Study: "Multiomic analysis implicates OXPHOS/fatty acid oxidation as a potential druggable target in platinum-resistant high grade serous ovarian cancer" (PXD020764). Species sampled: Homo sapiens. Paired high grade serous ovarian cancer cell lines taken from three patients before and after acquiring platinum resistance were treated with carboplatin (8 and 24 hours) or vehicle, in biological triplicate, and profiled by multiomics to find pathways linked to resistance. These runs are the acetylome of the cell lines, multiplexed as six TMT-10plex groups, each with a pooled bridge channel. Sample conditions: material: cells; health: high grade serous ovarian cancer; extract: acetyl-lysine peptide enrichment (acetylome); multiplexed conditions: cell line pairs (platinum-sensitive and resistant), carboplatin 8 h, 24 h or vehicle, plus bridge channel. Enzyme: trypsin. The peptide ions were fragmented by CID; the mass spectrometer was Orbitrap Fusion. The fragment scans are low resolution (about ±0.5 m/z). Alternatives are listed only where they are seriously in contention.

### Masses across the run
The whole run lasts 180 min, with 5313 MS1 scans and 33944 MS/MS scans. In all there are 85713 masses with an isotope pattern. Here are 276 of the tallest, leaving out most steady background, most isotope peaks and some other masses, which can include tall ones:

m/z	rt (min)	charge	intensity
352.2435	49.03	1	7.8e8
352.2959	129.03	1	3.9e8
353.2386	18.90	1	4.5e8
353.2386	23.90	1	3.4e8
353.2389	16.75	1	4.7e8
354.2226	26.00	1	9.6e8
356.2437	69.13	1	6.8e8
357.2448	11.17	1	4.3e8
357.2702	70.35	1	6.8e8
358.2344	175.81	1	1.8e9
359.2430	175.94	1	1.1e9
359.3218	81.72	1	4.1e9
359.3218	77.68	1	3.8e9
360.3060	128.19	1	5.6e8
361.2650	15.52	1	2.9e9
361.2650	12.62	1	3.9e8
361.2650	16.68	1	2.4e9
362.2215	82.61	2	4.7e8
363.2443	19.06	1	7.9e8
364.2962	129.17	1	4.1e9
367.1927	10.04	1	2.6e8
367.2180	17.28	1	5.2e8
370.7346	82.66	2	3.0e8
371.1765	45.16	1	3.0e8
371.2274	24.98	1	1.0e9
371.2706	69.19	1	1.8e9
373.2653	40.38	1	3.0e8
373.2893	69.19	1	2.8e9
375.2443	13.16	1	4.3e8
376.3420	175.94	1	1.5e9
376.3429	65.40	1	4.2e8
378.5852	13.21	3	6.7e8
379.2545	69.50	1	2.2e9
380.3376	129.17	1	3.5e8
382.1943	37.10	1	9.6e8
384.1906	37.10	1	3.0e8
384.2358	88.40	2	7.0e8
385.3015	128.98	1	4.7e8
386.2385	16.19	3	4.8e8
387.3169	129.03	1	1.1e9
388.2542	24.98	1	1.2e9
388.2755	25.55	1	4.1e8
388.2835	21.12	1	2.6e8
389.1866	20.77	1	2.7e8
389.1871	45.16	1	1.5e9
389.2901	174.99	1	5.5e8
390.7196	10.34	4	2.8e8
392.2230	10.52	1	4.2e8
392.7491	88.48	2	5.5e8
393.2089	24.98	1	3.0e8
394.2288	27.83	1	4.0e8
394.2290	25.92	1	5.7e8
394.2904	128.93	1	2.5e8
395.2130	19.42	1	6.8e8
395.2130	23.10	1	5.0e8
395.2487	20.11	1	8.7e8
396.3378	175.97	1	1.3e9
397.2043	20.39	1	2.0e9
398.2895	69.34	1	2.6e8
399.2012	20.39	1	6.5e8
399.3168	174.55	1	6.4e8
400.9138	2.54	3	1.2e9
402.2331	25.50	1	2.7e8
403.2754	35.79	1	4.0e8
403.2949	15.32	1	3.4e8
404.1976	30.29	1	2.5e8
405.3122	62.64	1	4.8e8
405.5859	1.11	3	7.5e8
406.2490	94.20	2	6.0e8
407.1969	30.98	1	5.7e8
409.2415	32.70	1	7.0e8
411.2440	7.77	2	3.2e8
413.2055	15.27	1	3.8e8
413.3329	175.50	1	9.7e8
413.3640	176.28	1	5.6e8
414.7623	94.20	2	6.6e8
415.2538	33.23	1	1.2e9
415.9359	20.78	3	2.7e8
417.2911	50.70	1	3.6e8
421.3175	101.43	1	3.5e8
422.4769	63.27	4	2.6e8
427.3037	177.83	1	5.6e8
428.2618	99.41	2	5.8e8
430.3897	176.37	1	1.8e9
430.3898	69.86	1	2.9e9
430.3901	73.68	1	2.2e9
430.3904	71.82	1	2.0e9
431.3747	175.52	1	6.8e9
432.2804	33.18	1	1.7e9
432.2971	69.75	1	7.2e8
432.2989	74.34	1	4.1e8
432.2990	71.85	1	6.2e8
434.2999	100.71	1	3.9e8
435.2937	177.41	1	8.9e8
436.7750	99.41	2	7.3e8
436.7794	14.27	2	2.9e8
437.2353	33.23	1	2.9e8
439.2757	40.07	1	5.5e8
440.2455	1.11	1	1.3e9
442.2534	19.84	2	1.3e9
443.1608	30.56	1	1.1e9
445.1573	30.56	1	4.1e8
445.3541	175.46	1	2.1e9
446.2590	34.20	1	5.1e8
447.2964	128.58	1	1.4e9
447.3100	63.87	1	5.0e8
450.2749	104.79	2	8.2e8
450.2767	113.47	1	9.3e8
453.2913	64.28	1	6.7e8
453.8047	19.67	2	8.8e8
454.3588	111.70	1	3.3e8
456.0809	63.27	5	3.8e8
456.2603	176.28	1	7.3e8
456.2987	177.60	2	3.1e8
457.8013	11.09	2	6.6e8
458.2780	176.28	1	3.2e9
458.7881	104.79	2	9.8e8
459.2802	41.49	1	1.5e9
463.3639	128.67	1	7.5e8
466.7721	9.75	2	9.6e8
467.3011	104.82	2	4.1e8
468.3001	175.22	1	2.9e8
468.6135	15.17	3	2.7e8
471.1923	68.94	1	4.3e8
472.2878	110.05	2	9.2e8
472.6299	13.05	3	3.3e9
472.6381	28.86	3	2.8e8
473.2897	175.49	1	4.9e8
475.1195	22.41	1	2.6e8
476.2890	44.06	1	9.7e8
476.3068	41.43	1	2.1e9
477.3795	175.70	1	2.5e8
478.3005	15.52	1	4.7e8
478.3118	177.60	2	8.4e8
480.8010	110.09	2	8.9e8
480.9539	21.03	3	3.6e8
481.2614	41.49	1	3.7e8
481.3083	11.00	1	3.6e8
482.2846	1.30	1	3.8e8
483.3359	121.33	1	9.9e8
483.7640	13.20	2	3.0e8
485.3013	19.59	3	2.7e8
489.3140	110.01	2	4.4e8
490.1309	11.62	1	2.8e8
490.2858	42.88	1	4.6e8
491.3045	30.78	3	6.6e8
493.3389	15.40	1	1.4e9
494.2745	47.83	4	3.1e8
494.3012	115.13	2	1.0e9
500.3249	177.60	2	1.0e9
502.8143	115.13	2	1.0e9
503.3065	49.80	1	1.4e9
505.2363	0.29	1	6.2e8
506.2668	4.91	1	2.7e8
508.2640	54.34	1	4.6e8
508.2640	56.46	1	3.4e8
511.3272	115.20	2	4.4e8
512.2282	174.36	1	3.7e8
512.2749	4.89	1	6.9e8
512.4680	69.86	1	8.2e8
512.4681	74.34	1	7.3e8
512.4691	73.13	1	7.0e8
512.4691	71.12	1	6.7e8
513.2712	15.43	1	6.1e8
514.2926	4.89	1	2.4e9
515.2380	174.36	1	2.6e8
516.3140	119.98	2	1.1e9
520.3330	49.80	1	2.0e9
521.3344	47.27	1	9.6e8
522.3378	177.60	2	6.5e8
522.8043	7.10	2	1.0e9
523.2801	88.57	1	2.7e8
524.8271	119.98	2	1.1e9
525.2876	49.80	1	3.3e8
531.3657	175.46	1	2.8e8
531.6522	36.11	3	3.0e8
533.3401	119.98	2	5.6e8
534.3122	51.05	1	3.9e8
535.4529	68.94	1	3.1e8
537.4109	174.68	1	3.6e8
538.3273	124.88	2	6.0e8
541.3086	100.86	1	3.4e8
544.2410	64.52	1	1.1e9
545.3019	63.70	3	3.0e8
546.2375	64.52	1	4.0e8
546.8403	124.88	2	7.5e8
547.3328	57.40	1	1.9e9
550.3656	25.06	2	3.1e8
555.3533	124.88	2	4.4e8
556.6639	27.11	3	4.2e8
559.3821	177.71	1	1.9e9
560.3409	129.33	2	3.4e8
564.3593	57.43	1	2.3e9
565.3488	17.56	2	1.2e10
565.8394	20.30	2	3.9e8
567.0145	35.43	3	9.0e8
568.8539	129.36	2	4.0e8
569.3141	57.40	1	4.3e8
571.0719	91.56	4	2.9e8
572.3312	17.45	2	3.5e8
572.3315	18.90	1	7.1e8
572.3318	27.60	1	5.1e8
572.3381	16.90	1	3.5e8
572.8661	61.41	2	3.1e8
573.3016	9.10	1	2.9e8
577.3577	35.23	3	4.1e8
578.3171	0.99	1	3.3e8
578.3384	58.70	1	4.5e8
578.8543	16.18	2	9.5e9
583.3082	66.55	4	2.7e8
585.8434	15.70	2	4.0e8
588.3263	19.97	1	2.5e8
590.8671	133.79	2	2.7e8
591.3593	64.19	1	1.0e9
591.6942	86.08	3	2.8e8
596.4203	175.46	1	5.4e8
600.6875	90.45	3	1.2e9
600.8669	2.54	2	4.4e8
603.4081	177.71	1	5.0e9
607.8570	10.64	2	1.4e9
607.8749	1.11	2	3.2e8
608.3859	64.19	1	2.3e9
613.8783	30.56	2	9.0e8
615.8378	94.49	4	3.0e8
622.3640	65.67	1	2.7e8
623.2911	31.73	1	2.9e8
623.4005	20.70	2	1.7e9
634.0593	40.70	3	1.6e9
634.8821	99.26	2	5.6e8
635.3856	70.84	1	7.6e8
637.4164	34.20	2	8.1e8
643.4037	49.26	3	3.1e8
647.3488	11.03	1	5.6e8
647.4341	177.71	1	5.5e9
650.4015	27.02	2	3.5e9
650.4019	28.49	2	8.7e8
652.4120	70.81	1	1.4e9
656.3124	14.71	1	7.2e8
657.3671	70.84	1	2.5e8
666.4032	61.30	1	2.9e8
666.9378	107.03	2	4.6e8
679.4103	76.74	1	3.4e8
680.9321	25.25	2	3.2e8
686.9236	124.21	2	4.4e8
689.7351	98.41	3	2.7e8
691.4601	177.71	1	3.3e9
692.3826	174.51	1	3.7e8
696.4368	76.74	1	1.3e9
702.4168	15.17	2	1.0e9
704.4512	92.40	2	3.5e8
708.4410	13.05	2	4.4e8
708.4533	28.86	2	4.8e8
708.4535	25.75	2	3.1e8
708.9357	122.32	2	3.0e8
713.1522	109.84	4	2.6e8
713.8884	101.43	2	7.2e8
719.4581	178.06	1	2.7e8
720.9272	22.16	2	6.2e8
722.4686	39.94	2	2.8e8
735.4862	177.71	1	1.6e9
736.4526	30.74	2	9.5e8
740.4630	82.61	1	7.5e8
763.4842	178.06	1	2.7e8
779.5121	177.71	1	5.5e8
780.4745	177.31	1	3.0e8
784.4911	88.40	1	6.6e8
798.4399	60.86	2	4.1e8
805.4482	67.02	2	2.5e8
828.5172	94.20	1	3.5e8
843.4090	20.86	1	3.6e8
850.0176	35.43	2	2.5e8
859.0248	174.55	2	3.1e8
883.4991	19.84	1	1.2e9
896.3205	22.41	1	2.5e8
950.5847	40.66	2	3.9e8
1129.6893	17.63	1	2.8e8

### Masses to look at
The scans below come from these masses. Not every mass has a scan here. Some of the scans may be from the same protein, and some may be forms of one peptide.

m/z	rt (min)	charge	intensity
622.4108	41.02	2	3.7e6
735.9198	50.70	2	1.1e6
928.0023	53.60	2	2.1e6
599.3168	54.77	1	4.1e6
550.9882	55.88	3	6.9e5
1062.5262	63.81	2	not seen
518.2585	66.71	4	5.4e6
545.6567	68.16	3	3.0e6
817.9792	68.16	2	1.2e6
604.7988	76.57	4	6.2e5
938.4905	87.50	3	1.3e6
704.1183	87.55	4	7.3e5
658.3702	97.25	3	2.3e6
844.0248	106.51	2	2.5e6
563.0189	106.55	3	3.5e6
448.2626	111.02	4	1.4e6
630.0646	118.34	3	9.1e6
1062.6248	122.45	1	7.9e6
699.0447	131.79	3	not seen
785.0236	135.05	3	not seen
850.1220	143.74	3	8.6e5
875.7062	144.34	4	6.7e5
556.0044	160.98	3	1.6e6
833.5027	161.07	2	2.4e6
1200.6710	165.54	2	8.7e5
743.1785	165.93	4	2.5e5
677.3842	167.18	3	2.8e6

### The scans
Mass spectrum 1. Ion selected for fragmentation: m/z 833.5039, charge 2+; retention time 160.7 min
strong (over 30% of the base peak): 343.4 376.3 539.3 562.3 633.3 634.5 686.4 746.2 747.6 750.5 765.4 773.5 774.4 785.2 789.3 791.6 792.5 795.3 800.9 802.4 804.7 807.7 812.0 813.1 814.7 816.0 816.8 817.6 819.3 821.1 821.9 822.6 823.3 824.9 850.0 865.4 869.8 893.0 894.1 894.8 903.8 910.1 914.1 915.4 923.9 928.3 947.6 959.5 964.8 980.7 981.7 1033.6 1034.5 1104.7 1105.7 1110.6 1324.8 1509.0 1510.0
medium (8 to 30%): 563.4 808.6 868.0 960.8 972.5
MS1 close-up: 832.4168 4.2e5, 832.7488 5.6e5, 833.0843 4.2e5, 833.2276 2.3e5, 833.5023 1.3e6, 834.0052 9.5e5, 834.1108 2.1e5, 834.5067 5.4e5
Peaks accounted for:
y1 +K[TMT6plex]: 376.3
y2 +W: 562.3
y3 +A: 633.3
y4 +L: 746.2
y6 +SF: 980.7
b4: 686.4
b5 +S: 773.5
b7 +FL: 1033.6
b8 +A: 1104.7
b3-H2O: 539.3
y2 isotope: 563.4
y6 isotope: 981.7
Peptide: [TMT6plex]-ITLESFLAWK[TMT6plex], probability 99%
Source protein: Zinc finger CCCH domain-containing protein 15 (ZC3H15, Q8WU90)

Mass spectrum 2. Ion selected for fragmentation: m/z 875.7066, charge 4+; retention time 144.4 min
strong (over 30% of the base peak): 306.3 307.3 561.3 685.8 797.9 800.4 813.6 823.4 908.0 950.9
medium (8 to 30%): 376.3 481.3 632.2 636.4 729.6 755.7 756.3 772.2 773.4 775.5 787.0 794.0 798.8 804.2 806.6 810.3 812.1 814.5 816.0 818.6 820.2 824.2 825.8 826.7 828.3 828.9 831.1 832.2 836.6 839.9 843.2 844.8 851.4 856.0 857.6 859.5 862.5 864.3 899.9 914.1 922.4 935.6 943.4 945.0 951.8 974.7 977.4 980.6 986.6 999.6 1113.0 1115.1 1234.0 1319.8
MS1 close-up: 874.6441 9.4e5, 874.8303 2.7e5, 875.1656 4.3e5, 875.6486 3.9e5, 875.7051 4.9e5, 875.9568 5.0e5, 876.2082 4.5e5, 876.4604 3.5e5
Peaks accounted for:
y1 +K[TMT6plex]: 376.3
y3 +GQ: 561.3
y4 +A: 632.2
y6 +TE: 862.5
y13++: 816.0
y14++ +A: 851.4
y16++ +AA: 922.4
y17++ +G: 950.9
y18++ +A: 986.6
y21++ +VSA: 1115.1
b7: 943.4
b11++: 685.8
b14++ +SAA: 800.4
b15++ +G: 828.9
b16++ +A: 864.3
b17++ +A: 899.9
b18++ +A: 935.6
b19++ +Q: 999.6
b21++ +QV: 1113.0
b25++: 1319.8
Peptide: [TMT6plex]-QQVEGTAQEAVSAAGAAAQQVVDQATEAGQK[TMT6plex], probability 90%
Source protein: Adipogenesis regulatory factor (ADIRF, Q15847)

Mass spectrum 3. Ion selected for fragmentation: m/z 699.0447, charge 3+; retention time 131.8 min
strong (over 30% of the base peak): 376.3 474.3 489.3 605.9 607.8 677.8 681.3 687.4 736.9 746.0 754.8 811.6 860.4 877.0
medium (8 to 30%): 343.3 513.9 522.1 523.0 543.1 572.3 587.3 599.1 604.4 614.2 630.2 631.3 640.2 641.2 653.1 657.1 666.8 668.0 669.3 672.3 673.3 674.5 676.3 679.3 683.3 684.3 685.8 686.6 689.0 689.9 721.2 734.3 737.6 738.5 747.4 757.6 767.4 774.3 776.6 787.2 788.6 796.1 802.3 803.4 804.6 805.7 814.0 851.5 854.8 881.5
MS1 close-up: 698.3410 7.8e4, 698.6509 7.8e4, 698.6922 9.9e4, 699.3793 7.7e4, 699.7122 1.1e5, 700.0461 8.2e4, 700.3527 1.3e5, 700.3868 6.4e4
Peaks accounted for:
y3 +PAR: 343.3
y4 +M: 474.3
y6 +FI: 734.3
y7 +F: 881.5
b9++: 572.3
b10++ +A: 607.8
b11++ +F: 681.3
b13++ +FI: 811.6
b14++ +M: 877.0
y5 or b4: 587.3
b12-H2O++ or y13-H2O++: 746.0
y13++ or b12++: 754.8
Peptide: [TMT6plex]-VNGSEQTVVAFFIMPAR, probability 90%
Source protein: Glycogen [starch] synthase, muscle (GYS1, P13807)

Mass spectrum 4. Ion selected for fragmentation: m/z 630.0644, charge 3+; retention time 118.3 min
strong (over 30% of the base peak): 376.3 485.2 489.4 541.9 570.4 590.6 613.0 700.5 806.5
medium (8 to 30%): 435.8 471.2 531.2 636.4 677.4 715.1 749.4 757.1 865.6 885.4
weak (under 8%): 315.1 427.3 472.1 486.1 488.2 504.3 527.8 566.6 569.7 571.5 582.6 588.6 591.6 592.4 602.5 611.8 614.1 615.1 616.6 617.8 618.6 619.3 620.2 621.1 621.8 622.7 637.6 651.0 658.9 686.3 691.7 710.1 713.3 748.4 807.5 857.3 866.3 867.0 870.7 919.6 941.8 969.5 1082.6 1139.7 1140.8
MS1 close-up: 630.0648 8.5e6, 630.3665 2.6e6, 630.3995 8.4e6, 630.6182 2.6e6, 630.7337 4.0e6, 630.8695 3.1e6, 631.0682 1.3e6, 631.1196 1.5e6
Peaks accounted for:
y1 +K[TMT6plex]: 376.3
y2 +L: 489.4
y3 +F: 636.4
y4 +I: 749.4
y5 +G: 806.5
y6 +I: 919.6
b3++ +[TMT6plex]-QRD: 315.1
b4 +G: 686.3
b6++ +IA: 435.8
b7 +V: 969.5
b7++: 485.2
b8 +I: 1082.6
b8++: 541.9
b9 +G: 1139.7
b9++: 570.4
b11++ +IF: 700.5
b12++ or y12-H2O++: 757.1
y3 isotope: 637.6
y5 isotope: 807.5
b9 isotope: 1140.8
Peptide: [TMT6plex]-QRDGIAVIGIFLK[TMT6plex], probability 99%
Source protein: Carbonic anhydrase 3 (CA3, P07451)

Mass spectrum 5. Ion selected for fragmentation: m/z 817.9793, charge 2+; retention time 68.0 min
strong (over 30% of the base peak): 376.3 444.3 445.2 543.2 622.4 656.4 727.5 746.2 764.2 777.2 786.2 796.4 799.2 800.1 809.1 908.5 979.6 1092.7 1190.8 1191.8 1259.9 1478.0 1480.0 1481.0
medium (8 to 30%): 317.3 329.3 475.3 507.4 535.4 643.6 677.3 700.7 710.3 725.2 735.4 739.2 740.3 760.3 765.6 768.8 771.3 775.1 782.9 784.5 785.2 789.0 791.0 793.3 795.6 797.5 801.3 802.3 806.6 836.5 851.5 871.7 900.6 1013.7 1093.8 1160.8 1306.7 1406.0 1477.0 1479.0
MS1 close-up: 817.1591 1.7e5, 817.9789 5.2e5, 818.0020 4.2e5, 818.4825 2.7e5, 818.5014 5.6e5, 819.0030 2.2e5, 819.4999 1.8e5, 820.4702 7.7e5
Peaks accounted for:
y1 +K[TMT6plex]: 376.3
y2 +M: 507.4
y3 +K[Acetyl]: 677.3
y5 +SS: 851.5
y6 +G: 908.5
y7 +A: 979.6
y8 +I: 1092.7
y10 +DV: 1306.7
b1 +[TMT6plex]-V: 329.3
b2 +D: 444.3
b3 +V: 543.2
b4 +I: 656.4
b5 +A: 727.5
b6 +G: 784.5
b7 +S: 871.7
b10 +SK[Acetyl]M: 1259.9
p-H2O++: 809.1
y8 isotope: 1093.8
Peptide: [TMT6plex]-VDVIAGSSK[Acetyl]MK[TMT6plex], probability 99%
Source protein: Bromodomain-containing protein 4 (BRD4, O60885)

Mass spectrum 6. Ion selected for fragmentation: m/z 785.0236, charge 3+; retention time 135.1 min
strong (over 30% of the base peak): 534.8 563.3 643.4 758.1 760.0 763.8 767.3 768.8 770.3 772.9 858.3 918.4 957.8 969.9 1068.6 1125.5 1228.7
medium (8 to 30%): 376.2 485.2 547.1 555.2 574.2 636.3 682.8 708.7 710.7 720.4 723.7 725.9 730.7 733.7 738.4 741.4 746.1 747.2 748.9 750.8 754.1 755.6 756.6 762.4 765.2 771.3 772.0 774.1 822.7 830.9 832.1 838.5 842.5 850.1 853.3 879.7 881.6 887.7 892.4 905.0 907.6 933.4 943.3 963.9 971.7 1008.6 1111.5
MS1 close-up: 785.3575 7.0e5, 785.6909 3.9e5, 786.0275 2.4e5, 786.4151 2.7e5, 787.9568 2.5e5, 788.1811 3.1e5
Peaks accounted for:
y10: 1125.5
y10++: 563.3
y11++ +C[Carbamidomethyl]: 643.4
b3 +[TMT6plex]-YGW: 636.3
b6 +FWV: 1068.6
b7 +C[Carbamidomethyl]: 1228.7
b10++ +PGG: 720.4
b11++ +G: 748.9
b14++ +DIC[Carbamidomethyl]: 943.3
b15++ +M: 1008.6
Peptide: [TMT6plex]-YGWFWVC[Carbamidomethyl]PGGGDIC[Carbamidomethyl]MYR, probability 90%
Source protein: Zinc finger CCCH domain-containing protein 15 (ZC3H15, Q8WU90)

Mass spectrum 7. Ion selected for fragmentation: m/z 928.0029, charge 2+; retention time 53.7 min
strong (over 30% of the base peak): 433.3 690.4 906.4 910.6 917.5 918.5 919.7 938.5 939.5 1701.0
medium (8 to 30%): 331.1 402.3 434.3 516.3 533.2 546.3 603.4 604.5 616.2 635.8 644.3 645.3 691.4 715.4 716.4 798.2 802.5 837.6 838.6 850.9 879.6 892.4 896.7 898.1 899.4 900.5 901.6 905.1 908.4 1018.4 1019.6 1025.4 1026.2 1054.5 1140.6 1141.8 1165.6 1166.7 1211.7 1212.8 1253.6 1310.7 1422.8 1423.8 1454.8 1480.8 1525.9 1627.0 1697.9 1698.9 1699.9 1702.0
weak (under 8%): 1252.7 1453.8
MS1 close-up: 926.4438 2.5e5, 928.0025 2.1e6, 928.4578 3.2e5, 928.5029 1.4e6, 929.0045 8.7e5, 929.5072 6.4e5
Peaks accounted for:
y2 +GK[TMT6plex]: 433.3
y3 +I: 546.3
y4 +G: 603.4
y5 +S: 690.4
y6 +F: 837.6
y7 +T: 938.5
y9 +SD: 1140.6
y10 +A: 1211.7
y12 +NQ: 1453.8
b1 +[TMT6plex]-T: 331.1
b2 +A: 402.3
b3 +N: 516.3
b4 +Q: 644.3
b5 +A: 715.4
b6 +S: 802.5
b7 +D: 917.5
b8 +T: 1018.4
b9 +F: 1165.6
b10 +S: 1252.7
b12 +GI: 1422.8
b7-H2O: 899.4
b7-NH3: 900.5
y2 isotope: 434.3
y4 isotope: 604.5
b4 isotope: 645.3
y5 isotope: 691.4
b5 isotope: 716.4
b7 isotope: 918.5
Peptide: [TMT6plex]-TANQASDTFSGIGK[TMT6plex], probability 99%
Source protein: Adipogenesis regulatory factor (ADIRF, Q15847)

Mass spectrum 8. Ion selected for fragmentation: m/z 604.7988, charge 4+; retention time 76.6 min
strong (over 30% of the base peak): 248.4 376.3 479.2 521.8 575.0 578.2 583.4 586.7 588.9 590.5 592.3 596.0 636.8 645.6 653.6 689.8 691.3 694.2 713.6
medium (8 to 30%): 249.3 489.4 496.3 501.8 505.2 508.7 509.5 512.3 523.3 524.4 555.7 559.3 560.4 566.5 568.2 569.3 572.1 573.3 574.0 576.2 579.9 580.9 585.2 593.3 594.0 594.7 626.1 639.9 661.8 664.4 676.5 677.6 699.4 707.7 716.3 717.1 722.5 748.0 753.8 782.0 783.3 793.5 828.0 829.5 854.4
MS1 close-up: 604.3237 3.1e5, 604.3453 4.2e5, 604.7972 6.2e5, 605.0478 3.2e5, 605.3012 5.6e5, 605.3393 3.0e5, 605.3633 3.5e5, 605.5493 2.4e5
Peaks accounted for:
y4: 578.2
y5 +I: 691.3
y6 +Y: 854.4
y10++: 707.7
y12++ +GN: 793.5
b4: 694.2
b7++ +HGN: 501.8
b8++ +Y: 583.4
b9++ +L: 639.9
b10++ +F: 713.6
b11++ +H: 782.0
b11+++: 521.8
Peptide: [TMT6plex]-LTYSHGNYLFHYIC[Carbamidomethyl]QDR, probability 99%
Source protein: Vesicle-associated membrane protein 7 (VAMP7, P51809)

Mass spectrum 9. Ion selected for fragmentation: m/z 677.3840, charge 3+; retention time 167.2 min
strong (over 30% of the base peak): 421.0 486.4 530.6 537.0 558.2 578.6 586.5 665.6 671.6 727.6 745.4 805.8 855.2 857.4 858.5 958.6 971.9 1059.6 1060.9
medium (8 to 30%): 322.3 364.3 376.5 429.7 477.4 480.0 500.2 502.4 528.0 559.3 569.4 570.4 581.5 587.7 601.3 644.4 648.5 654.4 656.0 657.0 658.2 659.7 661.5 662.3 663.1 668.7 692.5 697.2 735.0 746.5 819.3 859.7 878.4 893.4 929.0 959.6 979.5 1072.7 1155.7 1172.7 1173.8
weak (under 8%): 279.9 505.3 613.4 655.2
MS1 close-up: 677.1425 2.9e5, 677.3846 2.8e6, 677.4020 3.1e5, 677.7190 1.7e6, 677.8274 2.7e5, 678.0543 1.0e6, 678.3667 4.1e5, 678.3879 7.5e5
Peaks accounted for:
y2 +FR: 322.3
y3 +V: 421.0
y4 +H: 558.2
y4++: 279.9
y6 +WI: 857.4
y7 +T: 958.6
y7++: 480.0
y8 +T: 1059.6
y8++: 530.6
y9 +I: 1172.7
b3 +[TMT6plex]-TNG: 502.4
b4 +V: 601.3
b5 +G: 658.2
b6 +S: 745.4
b7 +L: 858.5
b8++ +I: 486.4
b9 +T: 1072.7
b9++: 537.0
b10 +T: 1173.8
b13++ +WIH: 805.8
b14++ +V: 855.2
b15++ +F: 929.0
y5-NH3: 654.4
b9-H2O++: 528.0
b8-H2O++ or y12+++: 477.4
b10-H2O or y9-NH3: 1155.7
y4 isotope: 559.3
b6 isotope: 746.5
y7 isotope: 959.6
Peptide: [TMT6plex]-TNGVGSLITTWIHVFR, probability 99%
Source protein: Sulfate transporter (SLC26A2, P50443)

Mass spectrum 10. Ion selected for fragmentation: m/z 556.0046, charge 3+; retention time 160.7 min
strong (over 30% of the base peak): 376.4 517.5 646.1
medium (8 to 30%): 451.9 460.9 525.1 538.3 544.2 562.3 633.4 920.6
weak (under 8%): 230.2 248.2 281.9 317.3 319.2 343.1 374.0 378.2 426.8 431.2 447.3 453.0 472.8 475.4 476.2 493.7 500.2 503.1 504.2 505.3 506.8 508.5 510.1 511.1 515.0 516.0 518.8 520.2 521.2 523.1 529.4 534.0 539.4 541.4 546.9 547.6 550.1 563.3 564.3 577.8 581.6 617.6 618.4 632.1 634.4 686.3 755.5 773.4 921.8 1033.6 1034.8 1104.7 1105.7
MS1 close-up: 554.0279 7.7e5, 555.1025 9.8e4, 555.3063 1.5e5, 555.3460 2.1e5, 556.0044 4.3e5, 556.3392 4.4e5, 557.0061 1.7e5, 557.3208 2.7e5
Same neutral mass as scan 1, in a different charge state and at about the same time. The peaks in common include that scan's b8, y1, y2 and y3.
Peaks accounted for:
y1 +K[TMT6plex]: 376.4
y2 +W: 562.3
y3 +A: 633.4
y3++: 317.3
y4++ +L: 374.0
b6: 920.6
b6++: 460.9
b7++ +L: 517.5
b8 +A: 1104.7
b9++ +W: 646.1
b6-H2O++: 451.9
b7-H2O++: 508.5
y2 isotope: 563.3
y3 isotope: 634.4
b8 isotope: 1105.7
Peptide: [TMT6plex]-ITLESFLAWK[TMT6plex], probability 99%
Source protein: Zinc finger CCCH domain-containing protein 15 (ZC3H15, Q8WU90)

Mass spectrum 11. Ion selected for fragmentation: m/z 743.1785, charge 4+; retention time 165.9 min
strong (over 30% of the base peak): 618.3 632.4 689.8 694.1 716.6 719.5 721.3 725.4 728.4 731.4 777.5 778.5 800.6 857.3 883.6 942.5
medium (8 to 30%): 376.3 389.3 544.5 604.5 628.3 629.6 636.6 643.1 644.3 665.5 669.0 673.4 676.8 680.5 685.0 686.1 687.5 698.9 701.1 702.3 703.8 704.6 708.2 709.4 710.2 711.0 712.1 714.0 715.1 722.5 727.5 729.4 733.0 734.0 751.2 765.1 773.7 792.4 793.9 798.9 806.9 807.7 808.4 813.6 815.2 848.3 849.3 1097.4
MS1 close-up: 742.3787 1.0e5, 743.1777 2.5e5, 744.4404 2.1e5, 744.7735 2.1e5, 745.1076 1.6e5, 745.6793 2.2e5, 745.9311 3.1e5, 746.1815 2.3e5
Peaks accounted for:
y6: 680.5
y7 +P: 777.5
y7++: 389.3
y11++: 544.5
y13++ +LK[Acetyl]: 686.1
y14++ +A: 721.3
y16++ +AA: 792.4
b13++: 765.1
b14++ +A: 800.6
b15++ +L: 857.3
b16++ +K[Acetyl]: 942.5
b20++: 1097.4
b5-H2O: 725.4
y8 or b15-H2O++: 848.3
Peptide: [TMT6plex]-DALTLSLSEQVAAALK[Acetyl]PAAAPPPTPLR, probability 90%
Source protein: Transcription factor JunD (JUND, P17535)

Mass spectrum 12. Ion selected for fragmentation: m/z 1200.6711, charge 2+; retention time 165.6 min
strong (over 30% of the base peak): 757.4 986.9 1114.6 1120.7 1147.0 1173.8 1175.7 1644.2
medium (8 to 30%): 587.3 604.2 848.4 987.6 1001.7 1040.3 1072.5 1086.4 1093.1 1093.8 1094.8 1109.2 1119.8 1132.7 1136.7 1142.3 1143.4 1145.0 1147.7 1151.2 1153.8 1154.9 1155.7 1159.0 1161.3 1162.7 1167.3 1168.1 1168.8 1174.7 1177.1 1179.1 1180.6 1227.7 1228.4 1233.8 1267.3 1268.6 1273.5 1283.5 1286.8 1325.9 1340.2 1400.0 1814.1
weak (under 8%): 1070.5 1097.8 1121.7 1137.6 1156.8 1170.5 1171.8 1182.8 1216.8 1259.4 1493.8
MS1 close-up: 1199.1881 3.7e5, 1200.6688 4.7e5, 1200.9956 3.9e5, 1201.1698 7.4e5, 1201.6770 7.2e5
Peaks accounted for:
y8: 848.4
y11 +PVE: 1173.8
y12 +L: 1286.8
y13 +L: 1400.0
y15 +PF: 1644.2
y16 +K[Acetyl]: 1814.1
b3 +[TMT6plex]-DLE: 587.3
b4 +K[Acetyl]: 757.4
b6 +PF: 1001.7
b7 +L: 1114.6
b8 +L: 1227.7
b15++: 986.9
y11-H2O: 1155.7
b7-NH3: 1097.8
y11-H2O isotope: 1156.8
y11 isotope: 1174.7
Peptide: [TMT6plex]-DLEK[Acetyl]PFLLPVEAVYSVPGR, probability 90%
Source protein: Elongation factor Tu, mitochondrial (TUFM, P49411)

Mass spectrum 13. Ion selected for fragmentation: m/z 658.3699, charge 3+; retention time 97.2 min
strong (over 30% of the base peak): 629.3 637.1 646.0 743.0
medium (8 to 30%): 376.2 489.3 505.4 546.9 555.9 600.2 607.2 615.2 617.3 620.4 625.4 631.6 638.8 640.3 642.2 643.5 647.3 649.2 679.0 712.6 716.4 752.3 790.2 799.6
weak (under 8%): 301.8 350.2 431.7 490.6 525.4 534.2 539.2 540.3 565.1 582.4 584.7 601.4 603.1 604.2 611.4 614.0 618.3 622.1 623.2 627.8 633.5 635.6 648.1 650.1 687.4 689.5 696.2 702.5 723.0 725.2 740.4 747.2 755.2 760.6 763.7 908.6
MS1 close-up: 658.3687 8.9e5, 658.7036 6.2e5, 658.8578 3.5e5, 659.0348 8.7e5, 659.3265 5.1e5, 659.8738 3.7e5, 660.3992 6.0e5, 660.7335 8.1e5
Peaks accounted for:
y1 +K[TMT6plex]: 376.2
y2 +L: 489.3
y3 +Q: 617.3
y4 +V: 716.4
b6++: 505.4
b7++ +T: 555.9
b8++ +F: 629.3
b9++ +V: 679.0
b10++ +Q: 743.0
b11++ +L: 799.6
b7-H2O++: 546.9
y3 isotope: 618.3
Peptide: [TMT6plex]-RTDMEFTFVQLK[TMT6plex], probability 99%
Source protein: Keratin, type II cytoskeletal 80 (KRT80, Q6KB66) (or a close relative), a common contaminant

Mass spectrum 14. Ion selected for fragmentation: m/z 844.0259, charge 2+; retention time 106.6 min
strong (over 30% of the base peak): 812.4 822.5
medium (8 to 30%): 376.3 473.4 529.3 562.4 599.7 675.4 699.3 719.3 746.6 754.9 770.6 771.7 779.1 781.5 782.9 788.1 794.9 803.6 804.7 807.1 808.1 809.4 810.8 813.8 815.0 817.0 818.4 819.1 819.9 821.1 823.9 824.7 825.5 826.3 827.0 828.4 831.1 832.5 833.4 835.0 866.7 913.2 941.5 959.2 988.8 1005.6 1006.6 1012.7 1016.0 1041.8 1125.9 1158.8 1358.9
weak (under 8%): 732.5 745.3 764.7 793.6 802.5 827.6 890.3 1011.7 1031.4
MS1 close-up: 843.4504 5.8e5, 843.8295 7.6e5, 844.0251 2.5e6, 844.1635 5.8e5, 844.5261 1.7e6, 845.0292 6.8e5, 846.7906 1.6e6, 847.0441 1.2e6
Peaks accounted for:
y1 +K[TMT6plex]: 376.3
y3 +SV: 562.4
y4 +L: 675.4
y5 +A: 746.6
y7 +LE: 988.8
y8 +K[Acetyl]: 1158.8
y10 +AE: 1358.9
b3 +[TMT6plex]-VAE: 529.3
b4 +K[Acetyl]: 699.3
b5 +L: 812.4
b6 +E: 941.5
b7 +A: 1012.7
b8 +L: 1125.9
p-H2O++: 835.0
Peptide: [TMT6plex]-VAEK[Acetyl]LEALSVK[TMT6plex], probability 99%
Source protein: Ran-specific GTPase-activating protein (RANBP1, P43487)

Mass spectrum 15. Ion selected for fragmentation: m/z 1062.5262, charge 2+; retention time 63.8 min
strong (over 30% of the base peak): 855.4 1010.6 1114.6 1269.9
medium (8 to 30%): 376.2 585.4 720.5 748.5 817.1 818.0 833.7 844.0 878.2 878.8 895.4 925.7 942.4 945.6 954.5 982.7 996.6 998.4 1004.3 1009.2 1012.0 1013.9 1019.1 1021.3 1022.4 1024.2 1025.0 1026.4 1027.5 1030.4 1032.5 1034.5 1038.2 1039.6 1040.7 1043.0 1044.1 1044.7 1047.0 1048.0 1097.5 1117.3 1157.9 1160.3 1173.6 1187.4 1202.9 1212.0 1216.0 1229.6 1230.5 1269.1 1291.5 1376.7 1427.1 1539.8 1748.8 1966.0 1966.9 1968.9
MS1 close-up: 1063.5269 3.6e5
Peaks accounted for:
y1 +K[TMT6plex]: 376.2
y5: 855.4
y7 +GD: 1027.5
y8 +S: 1114.6
y9 +D: 1229.6
y10 +F: 1376.7
y11 +Y: 1539.8
b3 +[TMT6plex]-GQK[Acetyl]: 585.4
b4 +Y: 748.5
b5 +F: 895.4
b6 +D: 1010.6
b9 +SGD: 1269.9
b13: 1748.8
a4: 720.5
b7 or y8-NH3: 1097.5
y9 isotope: 1230.5
Peptide: [TMT6plex]-GQK[Acetyl]YFDSGDYNMAK[TMT6plex], probability 99%
Source protein: Alpha-endosulfine (ENSA, O43768) (or a close relative)

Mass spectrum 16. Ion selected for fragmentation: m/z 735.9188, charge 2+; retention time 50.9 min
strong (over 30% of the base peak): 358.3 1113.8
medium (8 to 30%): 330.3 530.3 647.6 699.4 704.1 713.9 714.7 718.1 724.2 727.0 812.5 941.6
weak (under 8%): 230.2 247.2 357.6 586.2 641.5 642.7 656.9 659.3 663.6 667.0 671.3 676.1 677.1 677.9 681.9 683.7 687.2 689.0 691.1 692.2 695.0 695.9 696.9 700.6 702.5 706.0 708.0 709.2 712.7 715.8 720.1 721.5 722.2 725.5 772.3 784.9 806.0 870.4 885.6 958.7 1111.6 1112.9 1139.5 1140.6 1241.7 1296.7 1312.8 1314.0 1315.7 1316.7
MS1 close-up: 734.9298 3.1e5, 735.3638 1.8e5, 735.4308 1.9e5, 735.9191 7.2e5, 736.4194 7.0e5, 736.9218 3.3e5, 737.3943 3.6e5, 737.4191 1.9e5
Peaks accounted for:
y4: 530.3
y5 +E: 659.3
y6 +L: 772.3
y7 +I: 885.6
y9 +PM: 1113.8
b1 +[TMT6plex]-Q: 358.3
b3 +PM: 586.2
b4 +I: 699.4
b5 +L: 812.5
b6 +E: 941.6
b7 +K[Acetyl]: 1111.6
b9 +GQ: 1296.7
a4: 671.3
a1 or y5++: 330.3
p-H2O++: 727.0
Peptide: [TMT6plex]-QPMILEK[Acetyl]GQR, probability 99%
Source protein: Elongation factor Tu, mitochondrial (TUFM, P49411)

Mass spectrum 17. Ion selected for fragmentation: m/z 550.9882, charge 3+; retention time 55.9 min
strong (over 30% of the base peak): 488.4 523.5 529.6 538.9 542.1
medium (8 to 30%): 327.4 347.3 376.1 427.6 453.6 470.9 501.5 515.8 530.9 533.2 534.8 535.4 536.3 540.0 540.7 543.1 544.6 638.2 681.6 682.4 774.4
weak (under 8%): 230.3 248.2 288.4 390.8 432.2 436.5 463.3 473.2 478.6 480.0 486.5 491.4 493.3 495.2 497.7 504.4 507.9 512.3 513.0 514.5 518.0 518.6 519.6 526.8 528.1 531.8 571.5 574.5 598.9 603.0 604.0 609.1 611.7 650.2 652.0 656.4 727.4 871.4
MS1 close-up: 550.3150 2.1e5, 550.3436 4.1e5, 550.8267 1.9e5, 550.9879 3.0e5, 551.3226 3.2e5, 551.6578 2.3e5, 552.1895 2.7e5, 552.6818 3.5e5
Compared with scan 5, this peptide measures about 16.00 Da heavier. The peaks in common include scan 5's b4, b5, b7 and y1. Shifted by that mass: scan 5's y2 to 523.5.
Peaks accounted for:
y1 +K[TMT6plex]: 376.1
y2 +M[Oxidation]: 523.5
y3++ +K[Acetyl]: 347.3
b4: 656.4
b5 +A: 727.4
b7 +GS: 871.4
y6-H2O++: 453.6
b8-H2O++: 470.9
b10++ or b4-H2O: 638.2
Peptide: [TMT6plex]-VDVIAGSSK[Acetyl]M[Oxidation]K[TMT6plex], probability 90%
Source protein: Bromodomain-containing protein 4 (BRD4, O60885)

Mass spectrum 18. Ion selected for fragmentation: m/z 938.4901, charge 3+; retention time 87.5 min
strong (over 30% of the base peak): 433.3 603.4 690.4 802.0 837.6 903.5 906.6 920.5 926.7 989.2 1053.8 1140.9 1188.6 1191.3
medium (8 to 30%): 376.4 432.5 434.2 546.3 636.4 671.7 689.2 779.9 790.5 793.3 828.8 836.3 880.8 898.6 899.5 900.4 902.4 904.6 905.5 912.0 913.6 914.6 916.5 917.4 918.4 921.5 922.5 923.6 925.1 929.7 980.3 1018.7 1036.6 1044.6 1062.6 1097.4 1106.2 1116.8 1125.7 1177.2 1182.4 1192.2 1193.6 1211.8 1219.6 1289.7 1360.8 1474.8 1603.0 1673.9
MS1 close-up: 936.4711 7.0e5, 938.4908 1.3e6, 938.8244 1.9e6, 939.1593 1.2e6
Against scan 7, this peptide measures about 958.46 Da heavier. Recurring here: scan 7's y2, y3, y4, y5, y6, y9 and y10. Shifted by that mass: that scan's b1 to 1289.7 (b9 here), b2 to 1360.8 (b10 here), b3 to 1474.8 (b11 here), b4 to 1603.0 (b12 here), b5 to 1673.9 (b13 here).
Peaks accounted for:
y1 +K[TMT6plex]: 376.4
y2 +G: 433.3
y3 +I: 546.3
y4 +G: 603.4
y5 +S: 690.4
y6 +F: 837.6
y8 +DT: 1053.8
y9 +S: 1140.9
y10 +A: 1211.8
y15++: 898.6
b2 +[TMT6plex]-TT: 432.5
b5 +QET: 790.5
b6 +I: 903.5
b7 +D: 1018.7
b8 +K[Acetyl]: 1188.6
b9 +T: 1289.7
b10 +A: 1360.8
b11 +N: 1474.8
b12 +Q: 1603.0
b12++: 802.0
b13 +A: 1673.9
b16++ +SDT: 989.2
b17++ +F: 1062.6
b18++ +S: 1106.2
b20++ +GI: 1191.3
b21++ +G: 1219.6
y8-NH3: 1036.6
b15-H2O++: 929.7
b16-H2O++: 980.3
b19-H2O++: 1125.7
b20-H2O++: 1182.4
b13-H2O++ or y21+++: 828.8
y2 isotope: 434.2
b6 isotope: 904.6
Peptide: [TMT6plex]-TTQETIDK[Acetyl]TANQASDTFSGIGK[TMT6plex], probability 99%
Source protein: Adipogenesis regulatory factor (ADIRF, Q15847)

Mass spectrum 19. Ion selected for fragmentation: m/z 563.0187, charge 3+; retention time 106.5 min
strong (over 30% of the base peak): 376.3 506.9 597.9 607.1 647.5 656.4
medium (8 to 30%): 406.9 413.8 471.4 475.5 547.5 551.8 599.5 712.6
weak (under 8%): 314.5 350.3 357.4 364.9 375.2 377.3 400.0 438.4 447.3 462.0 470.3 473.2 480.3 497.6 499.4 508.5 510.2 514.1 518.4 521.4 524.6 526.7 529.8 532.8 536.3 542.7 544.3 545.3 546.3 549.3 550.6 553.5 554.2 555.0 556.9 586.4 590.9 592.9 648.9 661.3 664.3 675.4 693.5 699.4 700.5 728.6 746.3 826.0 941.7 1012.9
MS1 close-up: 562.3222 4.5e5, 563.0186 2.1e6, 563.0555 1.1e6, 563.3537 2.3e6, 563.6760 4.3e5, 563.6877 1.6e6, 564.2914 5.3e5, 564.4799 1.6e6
The same neutral mass as scan 14, in a different charge state and at about the same time. Shared peaks include scan 14's b4, b6, y1 and y4.
Peaks accounted for:
y1 +K[TMT6plex]: 376.3
y2 +V: 475.5
y4 +LS: 675.4
y6++ +EA: 438.4
b4: 699.4
b5++ +L: 406.9
b6 +E: 941.7
b6++: 471.4
b7++ +A: 506.9
b9++ +LS: 607.1
b10++ +V: 656.4
b9-H2O++: 597.9
b10-H2O++: 647.5
y1 isotope: 377.3
b4 isotope: 700.5
Peptide: [TMT6plex]-VAEK[Acetyl]LEALSVK[TMT6plex], probability 99%
Source protein: Ran-specific GTPase-activating protein (RANBP1, P43487)

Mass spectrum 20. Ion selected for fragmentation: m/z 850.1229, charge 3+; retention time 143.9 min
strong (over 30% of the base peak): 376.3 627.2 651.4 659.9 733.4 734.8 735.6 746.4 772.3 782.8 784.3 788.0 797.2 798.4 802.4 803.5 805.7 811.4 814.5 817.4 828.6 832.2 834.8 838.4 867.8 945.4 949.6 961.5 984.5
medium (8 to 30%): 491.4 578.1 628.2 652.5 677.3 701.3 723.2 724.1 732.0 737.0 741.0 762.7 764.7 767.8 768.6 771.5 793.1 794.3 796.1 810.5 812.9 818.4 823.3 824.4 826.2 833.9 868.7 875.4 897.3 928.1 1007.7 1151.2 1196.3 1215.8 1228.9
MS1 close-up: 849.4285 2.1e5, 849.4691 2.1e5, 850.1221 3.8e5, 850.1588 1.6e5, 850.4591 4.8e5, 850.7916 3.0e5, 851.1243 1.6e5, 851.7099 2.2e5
Peaks accounted for:
y1 +K[TMT6plex]: 376.3
y2 +D: 491.4
y3 +C[Carbamidomethyl]: 651.4
y4 +Y: 814.5
y6 +GL: 984.5
y11++: 802.4
b10++: 578.1
b11++ +Y: 659.9
b12++ +F: 733.4
b13++ +V: 782.8
b14++ +G: 811.4
b15++ +L: 867.8
b16++ +Y: 949.6
b8 or y14++: 945.4
y3 isotope: 652.5
Peptide: [TMT6plex]-QSGGTTALPLYFVGLYC[Carbamidomethyl]DK[TMT6plex], probability 90%
Source protein: Large ribosomal subunit protein mL44 (MRPL44, Q9H9J2)

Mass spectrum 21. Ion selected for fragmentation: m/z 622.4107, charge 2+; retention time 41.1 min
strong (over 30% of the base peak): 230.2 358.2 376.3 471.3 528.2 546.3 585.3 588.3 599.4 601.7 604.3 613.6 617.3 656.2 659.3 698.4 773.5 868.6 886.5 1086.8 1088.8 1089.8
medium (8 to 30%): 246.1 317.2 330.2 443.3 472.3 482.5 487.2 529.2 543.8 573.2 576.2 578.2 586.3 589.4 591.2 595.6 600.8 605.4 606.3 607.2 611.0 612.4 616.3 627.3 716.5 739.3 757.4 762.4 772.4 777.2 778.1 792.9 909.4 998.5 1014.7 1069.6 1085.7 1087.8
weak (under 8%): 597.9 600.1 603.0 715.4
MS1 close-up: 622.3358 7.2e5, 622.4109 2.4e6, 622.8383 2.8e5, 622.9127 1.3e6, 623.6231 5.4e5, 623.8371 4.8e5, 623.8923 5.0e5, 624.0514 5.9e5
Peaks accounted for:
y1 +K[TMT6plex]: 376.3
y2 +K[Acetyl]: 546.3
y3 +A: 617.3
y4 +V: 716.5
y5 +G: 773.5
y6 +L: 886.5
b1 +[TMT6plex]-Q: 358.2
b2 +L: 471.3
b3 +G: 528.2
b4 +V: 627.3
b5 +A: 698.4
b6 +K[Acetyl]: 868.6
y3-H2O: 599.4
a1: 330.2
a2: 443.3
p-H2O++: 613.6
b3 isotope: 529.2
Peptide: [TMT6plex]-QLGVAK[Acetyl]K[TMT6plex], probability 99%
Source protein: Amidophosphoribosyltransferase (PPAT, Q06203)

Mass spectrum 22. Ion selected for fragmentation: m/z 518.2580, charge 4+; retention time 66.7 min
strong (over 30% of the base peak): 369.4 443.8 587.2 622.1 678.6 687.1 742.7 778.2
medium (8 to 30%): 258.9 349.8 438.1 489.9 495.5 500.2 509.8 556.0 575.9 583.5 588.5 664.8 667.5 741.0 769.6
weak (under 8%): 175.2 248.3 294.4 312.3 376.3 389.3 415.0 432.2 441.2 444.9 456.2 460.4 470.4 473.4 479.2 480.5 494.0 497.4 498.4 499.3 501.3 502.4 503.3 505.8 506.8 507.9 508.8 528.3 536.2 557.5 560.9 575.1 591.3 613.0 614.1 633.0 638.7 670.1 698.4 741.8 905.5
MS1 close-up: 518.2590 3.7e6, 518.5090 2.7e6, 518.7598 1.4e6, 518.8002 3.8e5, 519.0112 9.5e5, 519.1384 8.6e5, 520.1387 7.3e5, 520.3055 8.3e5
Peaks accounted for:
y1 +R: 175.2
y2 +H: 312.3
y3 +G: 369.4
y4++ +F: 258.9
y5 +A: 587.2
y7++ +IQ: 415.0
y10++ +HAE: 583.5
y11++ +Y: 664.8
y11+++: 443.8
b5: 905.5
b7++ +HA: 557.5
b8++ +E: 622.1
b9++ +I: 678.6
b11++ +QA: 778.2
b10++ or b4: 742.7
Peptide: [TMT6plex]-PNWDYHAEIQAFGHR, probability 99%
Source protein: Large ribosomal subunit protein mL44 (MRPL44, Q9H9J2)

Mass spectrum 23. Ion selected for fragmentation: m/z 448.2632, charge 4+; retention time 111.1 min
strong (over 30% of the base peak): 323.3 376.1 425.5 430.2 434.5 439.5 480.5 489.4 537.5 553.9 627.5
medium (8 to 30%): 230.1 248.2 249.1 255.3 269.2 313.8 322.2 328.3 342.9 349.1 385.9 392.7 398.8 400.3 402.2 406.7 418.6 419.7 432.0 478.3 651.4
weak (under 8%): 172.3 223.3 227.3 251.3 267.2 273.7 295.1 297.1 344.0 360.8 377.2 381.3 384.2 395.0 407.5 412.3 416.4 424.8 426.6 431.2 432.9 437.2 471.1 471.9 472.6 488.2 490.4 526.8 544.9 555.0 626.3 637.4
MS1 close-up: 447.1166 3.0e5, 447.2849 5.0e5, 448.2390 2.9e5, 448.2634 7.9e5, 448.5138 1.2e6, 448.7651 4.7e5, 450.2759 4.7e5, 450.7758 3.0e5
Peaks accounted for:
y1 +K[TMT6plex]: 376.1
y2 +L: 489.4
y3 +H: 626.3
y3++: 313.8
y5++ +FW: 480.5
y6++ +F: 553.9
y7++ +F: 627.5
b2 +[TMT6plex]-IG: 400.3
b3 +H: 537.5
b3++: 269.2
b4++ +F: 342.9
b8++: 651.4
y1 isotope: 377.2
y2 isotope: 490.4
Peptide: [TMT6plex]-IGHFFFWHLK[TMT6plex], probability 99%
Source protein: Phosphatidylinositol 4,5-bisphosphate 3-kinase catalytic subunit alpha isoform (PIK3CA, P42336)

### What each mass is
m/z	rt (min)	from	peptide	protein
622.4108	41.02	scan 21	[TMT6plex]-QLGVAK[Acetyl]K[TMT6plex]	PPAT
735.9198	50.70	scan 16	[TMT6plex]-QPMILEK[Acetyl]GQR	TUFM
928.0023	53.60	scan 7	[TMT6plex]-TANQASDTFSGIGK[TMT6plex]	ADIRF
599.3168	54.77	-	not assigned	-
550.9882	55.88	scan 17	[TMT6plex]-VDVIAGSSK[Acetyl]M[Oxidation]K[TMT6plex]	BRD4
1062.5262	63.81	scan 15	[TMT6plex]-GQK[Acetyl]YFDSGDYNMAK[TMT6plex]	ENSA (or a close relative)
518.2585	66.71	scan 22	[TMT6plex]-PNWDYHAEIQAFGHR	MRPL44
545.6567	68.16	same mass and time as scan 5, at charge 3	[TMT6plex]-VDVIAGSSK[Acetyl]MK[TMT6plex]	BRD4
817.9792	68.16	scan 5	[TMT6plex]-VDVIAGSSK[Acetyl]MK[TMT6plex]	BRD4
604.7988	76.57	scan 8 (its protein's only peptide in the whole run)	[TMT6plex]-LTYSHGNYLFHYIC[Carbamidomethyl]QDR	VAMP7 (rests on one peptide)
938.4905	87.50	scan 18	[TMT6plex]-TTQETIDK[Acetyl]TANQASDTFSGIGK[TMT6plex]	ADIRF
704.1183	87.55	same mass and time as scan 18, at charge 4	[TMT6plex]-TTQETIDK[Acetyl]TANQASDTFSGIGK[TMT6plex]	ADIRF
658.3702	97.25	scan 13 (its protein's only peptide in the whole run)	[TMT6plex]-RTDMEFTFVQLK[TMT6plex]	KRT80 (or a close relative), a contaminant (rests on one peptide)
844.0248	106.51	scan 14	[TMT6plex]-VAEK[Acetyl]LEALSVK[TMT6plex]	RANBP1
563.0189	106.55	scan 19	[TMT6plex]-VAEK[Acetyl]LEALSVK[TMT6plex]	RANBP1
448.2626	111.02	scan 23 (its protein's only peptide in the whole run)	[TMT6plex]-IGHFFFWHLK[TMT6plex]	PIK3CA (rests on one peptide)
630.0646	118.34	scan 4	[TMT6plex]-QRDGIAVIGIFLK[TMT6plex]	CA3
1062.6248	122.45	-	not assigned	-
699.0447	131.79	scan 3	[TMT6plex]-VNGSEQTVVAFFIMPAR	GYS1
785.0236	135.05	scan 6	[TMT6plex]-YGWFWVC[Carbamidomethyl]PGGGDIC[Carbamidomethyl]MYR	ZC3H15
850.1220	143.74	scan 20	[TMT6plex]-QSGGTTALPLYFVGLYC[Carbamidomethyl]DK[TMT6plex]	MRPL44
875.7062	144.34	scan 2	[TMT6plex]-QQVEGTAQEAVSAAGAAAQQVVDQATEAGQK[TMT6plex]	ADIRF
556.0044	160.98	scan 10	[TMT6plex]-ITLESFLAWK[TMT6plex]	ZC3H15
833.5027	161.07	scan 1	[TMT6plex]-ITLESFLAWK[TMT6plex]	ZC3H15
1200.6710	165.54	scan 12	[TMT6plex]-DLEK[Acetyl]PFLLPVEAVYSVPGR	TUFM
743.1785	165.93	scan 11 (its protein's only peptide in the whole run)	[TMT6plex]-DALTLSLSEQVAAALK[Acetyl]PAAAPPPTPLR	JUND (rests on one peptide)
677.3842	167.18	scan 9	[TMT6plex]-TNGVGSLITTWIHVFR	SLC26A2

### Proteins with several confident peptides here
- Scans 1, 6 and 10: 2 peptides of Zinc finger CCCH domain-containing protein 15 (ZC3H15, Q8WU90). These scans cover residues 192-208 and 250-259 of its 426 residues.
- Scans 2, 7 and 18: 3 peptides of Adipogenesis regulatory factor (ADIRF, Q15847). These scans cover residues 11-41 and 49-70 of its 76 residues.
- Scans 12 and 16: 2 peptides of Elongation factor Tu, mitochondrial (TUFM, P49411). These scans cover residues 256-274 and 415-424 of its 455 residues.
- Scans 20 and 22: 2 peptides of Large ribosomal subunit protein mL44 (MRPL44, Q9H9J2). These scans cover residues 64-78 and 260-278 of its 332 residues.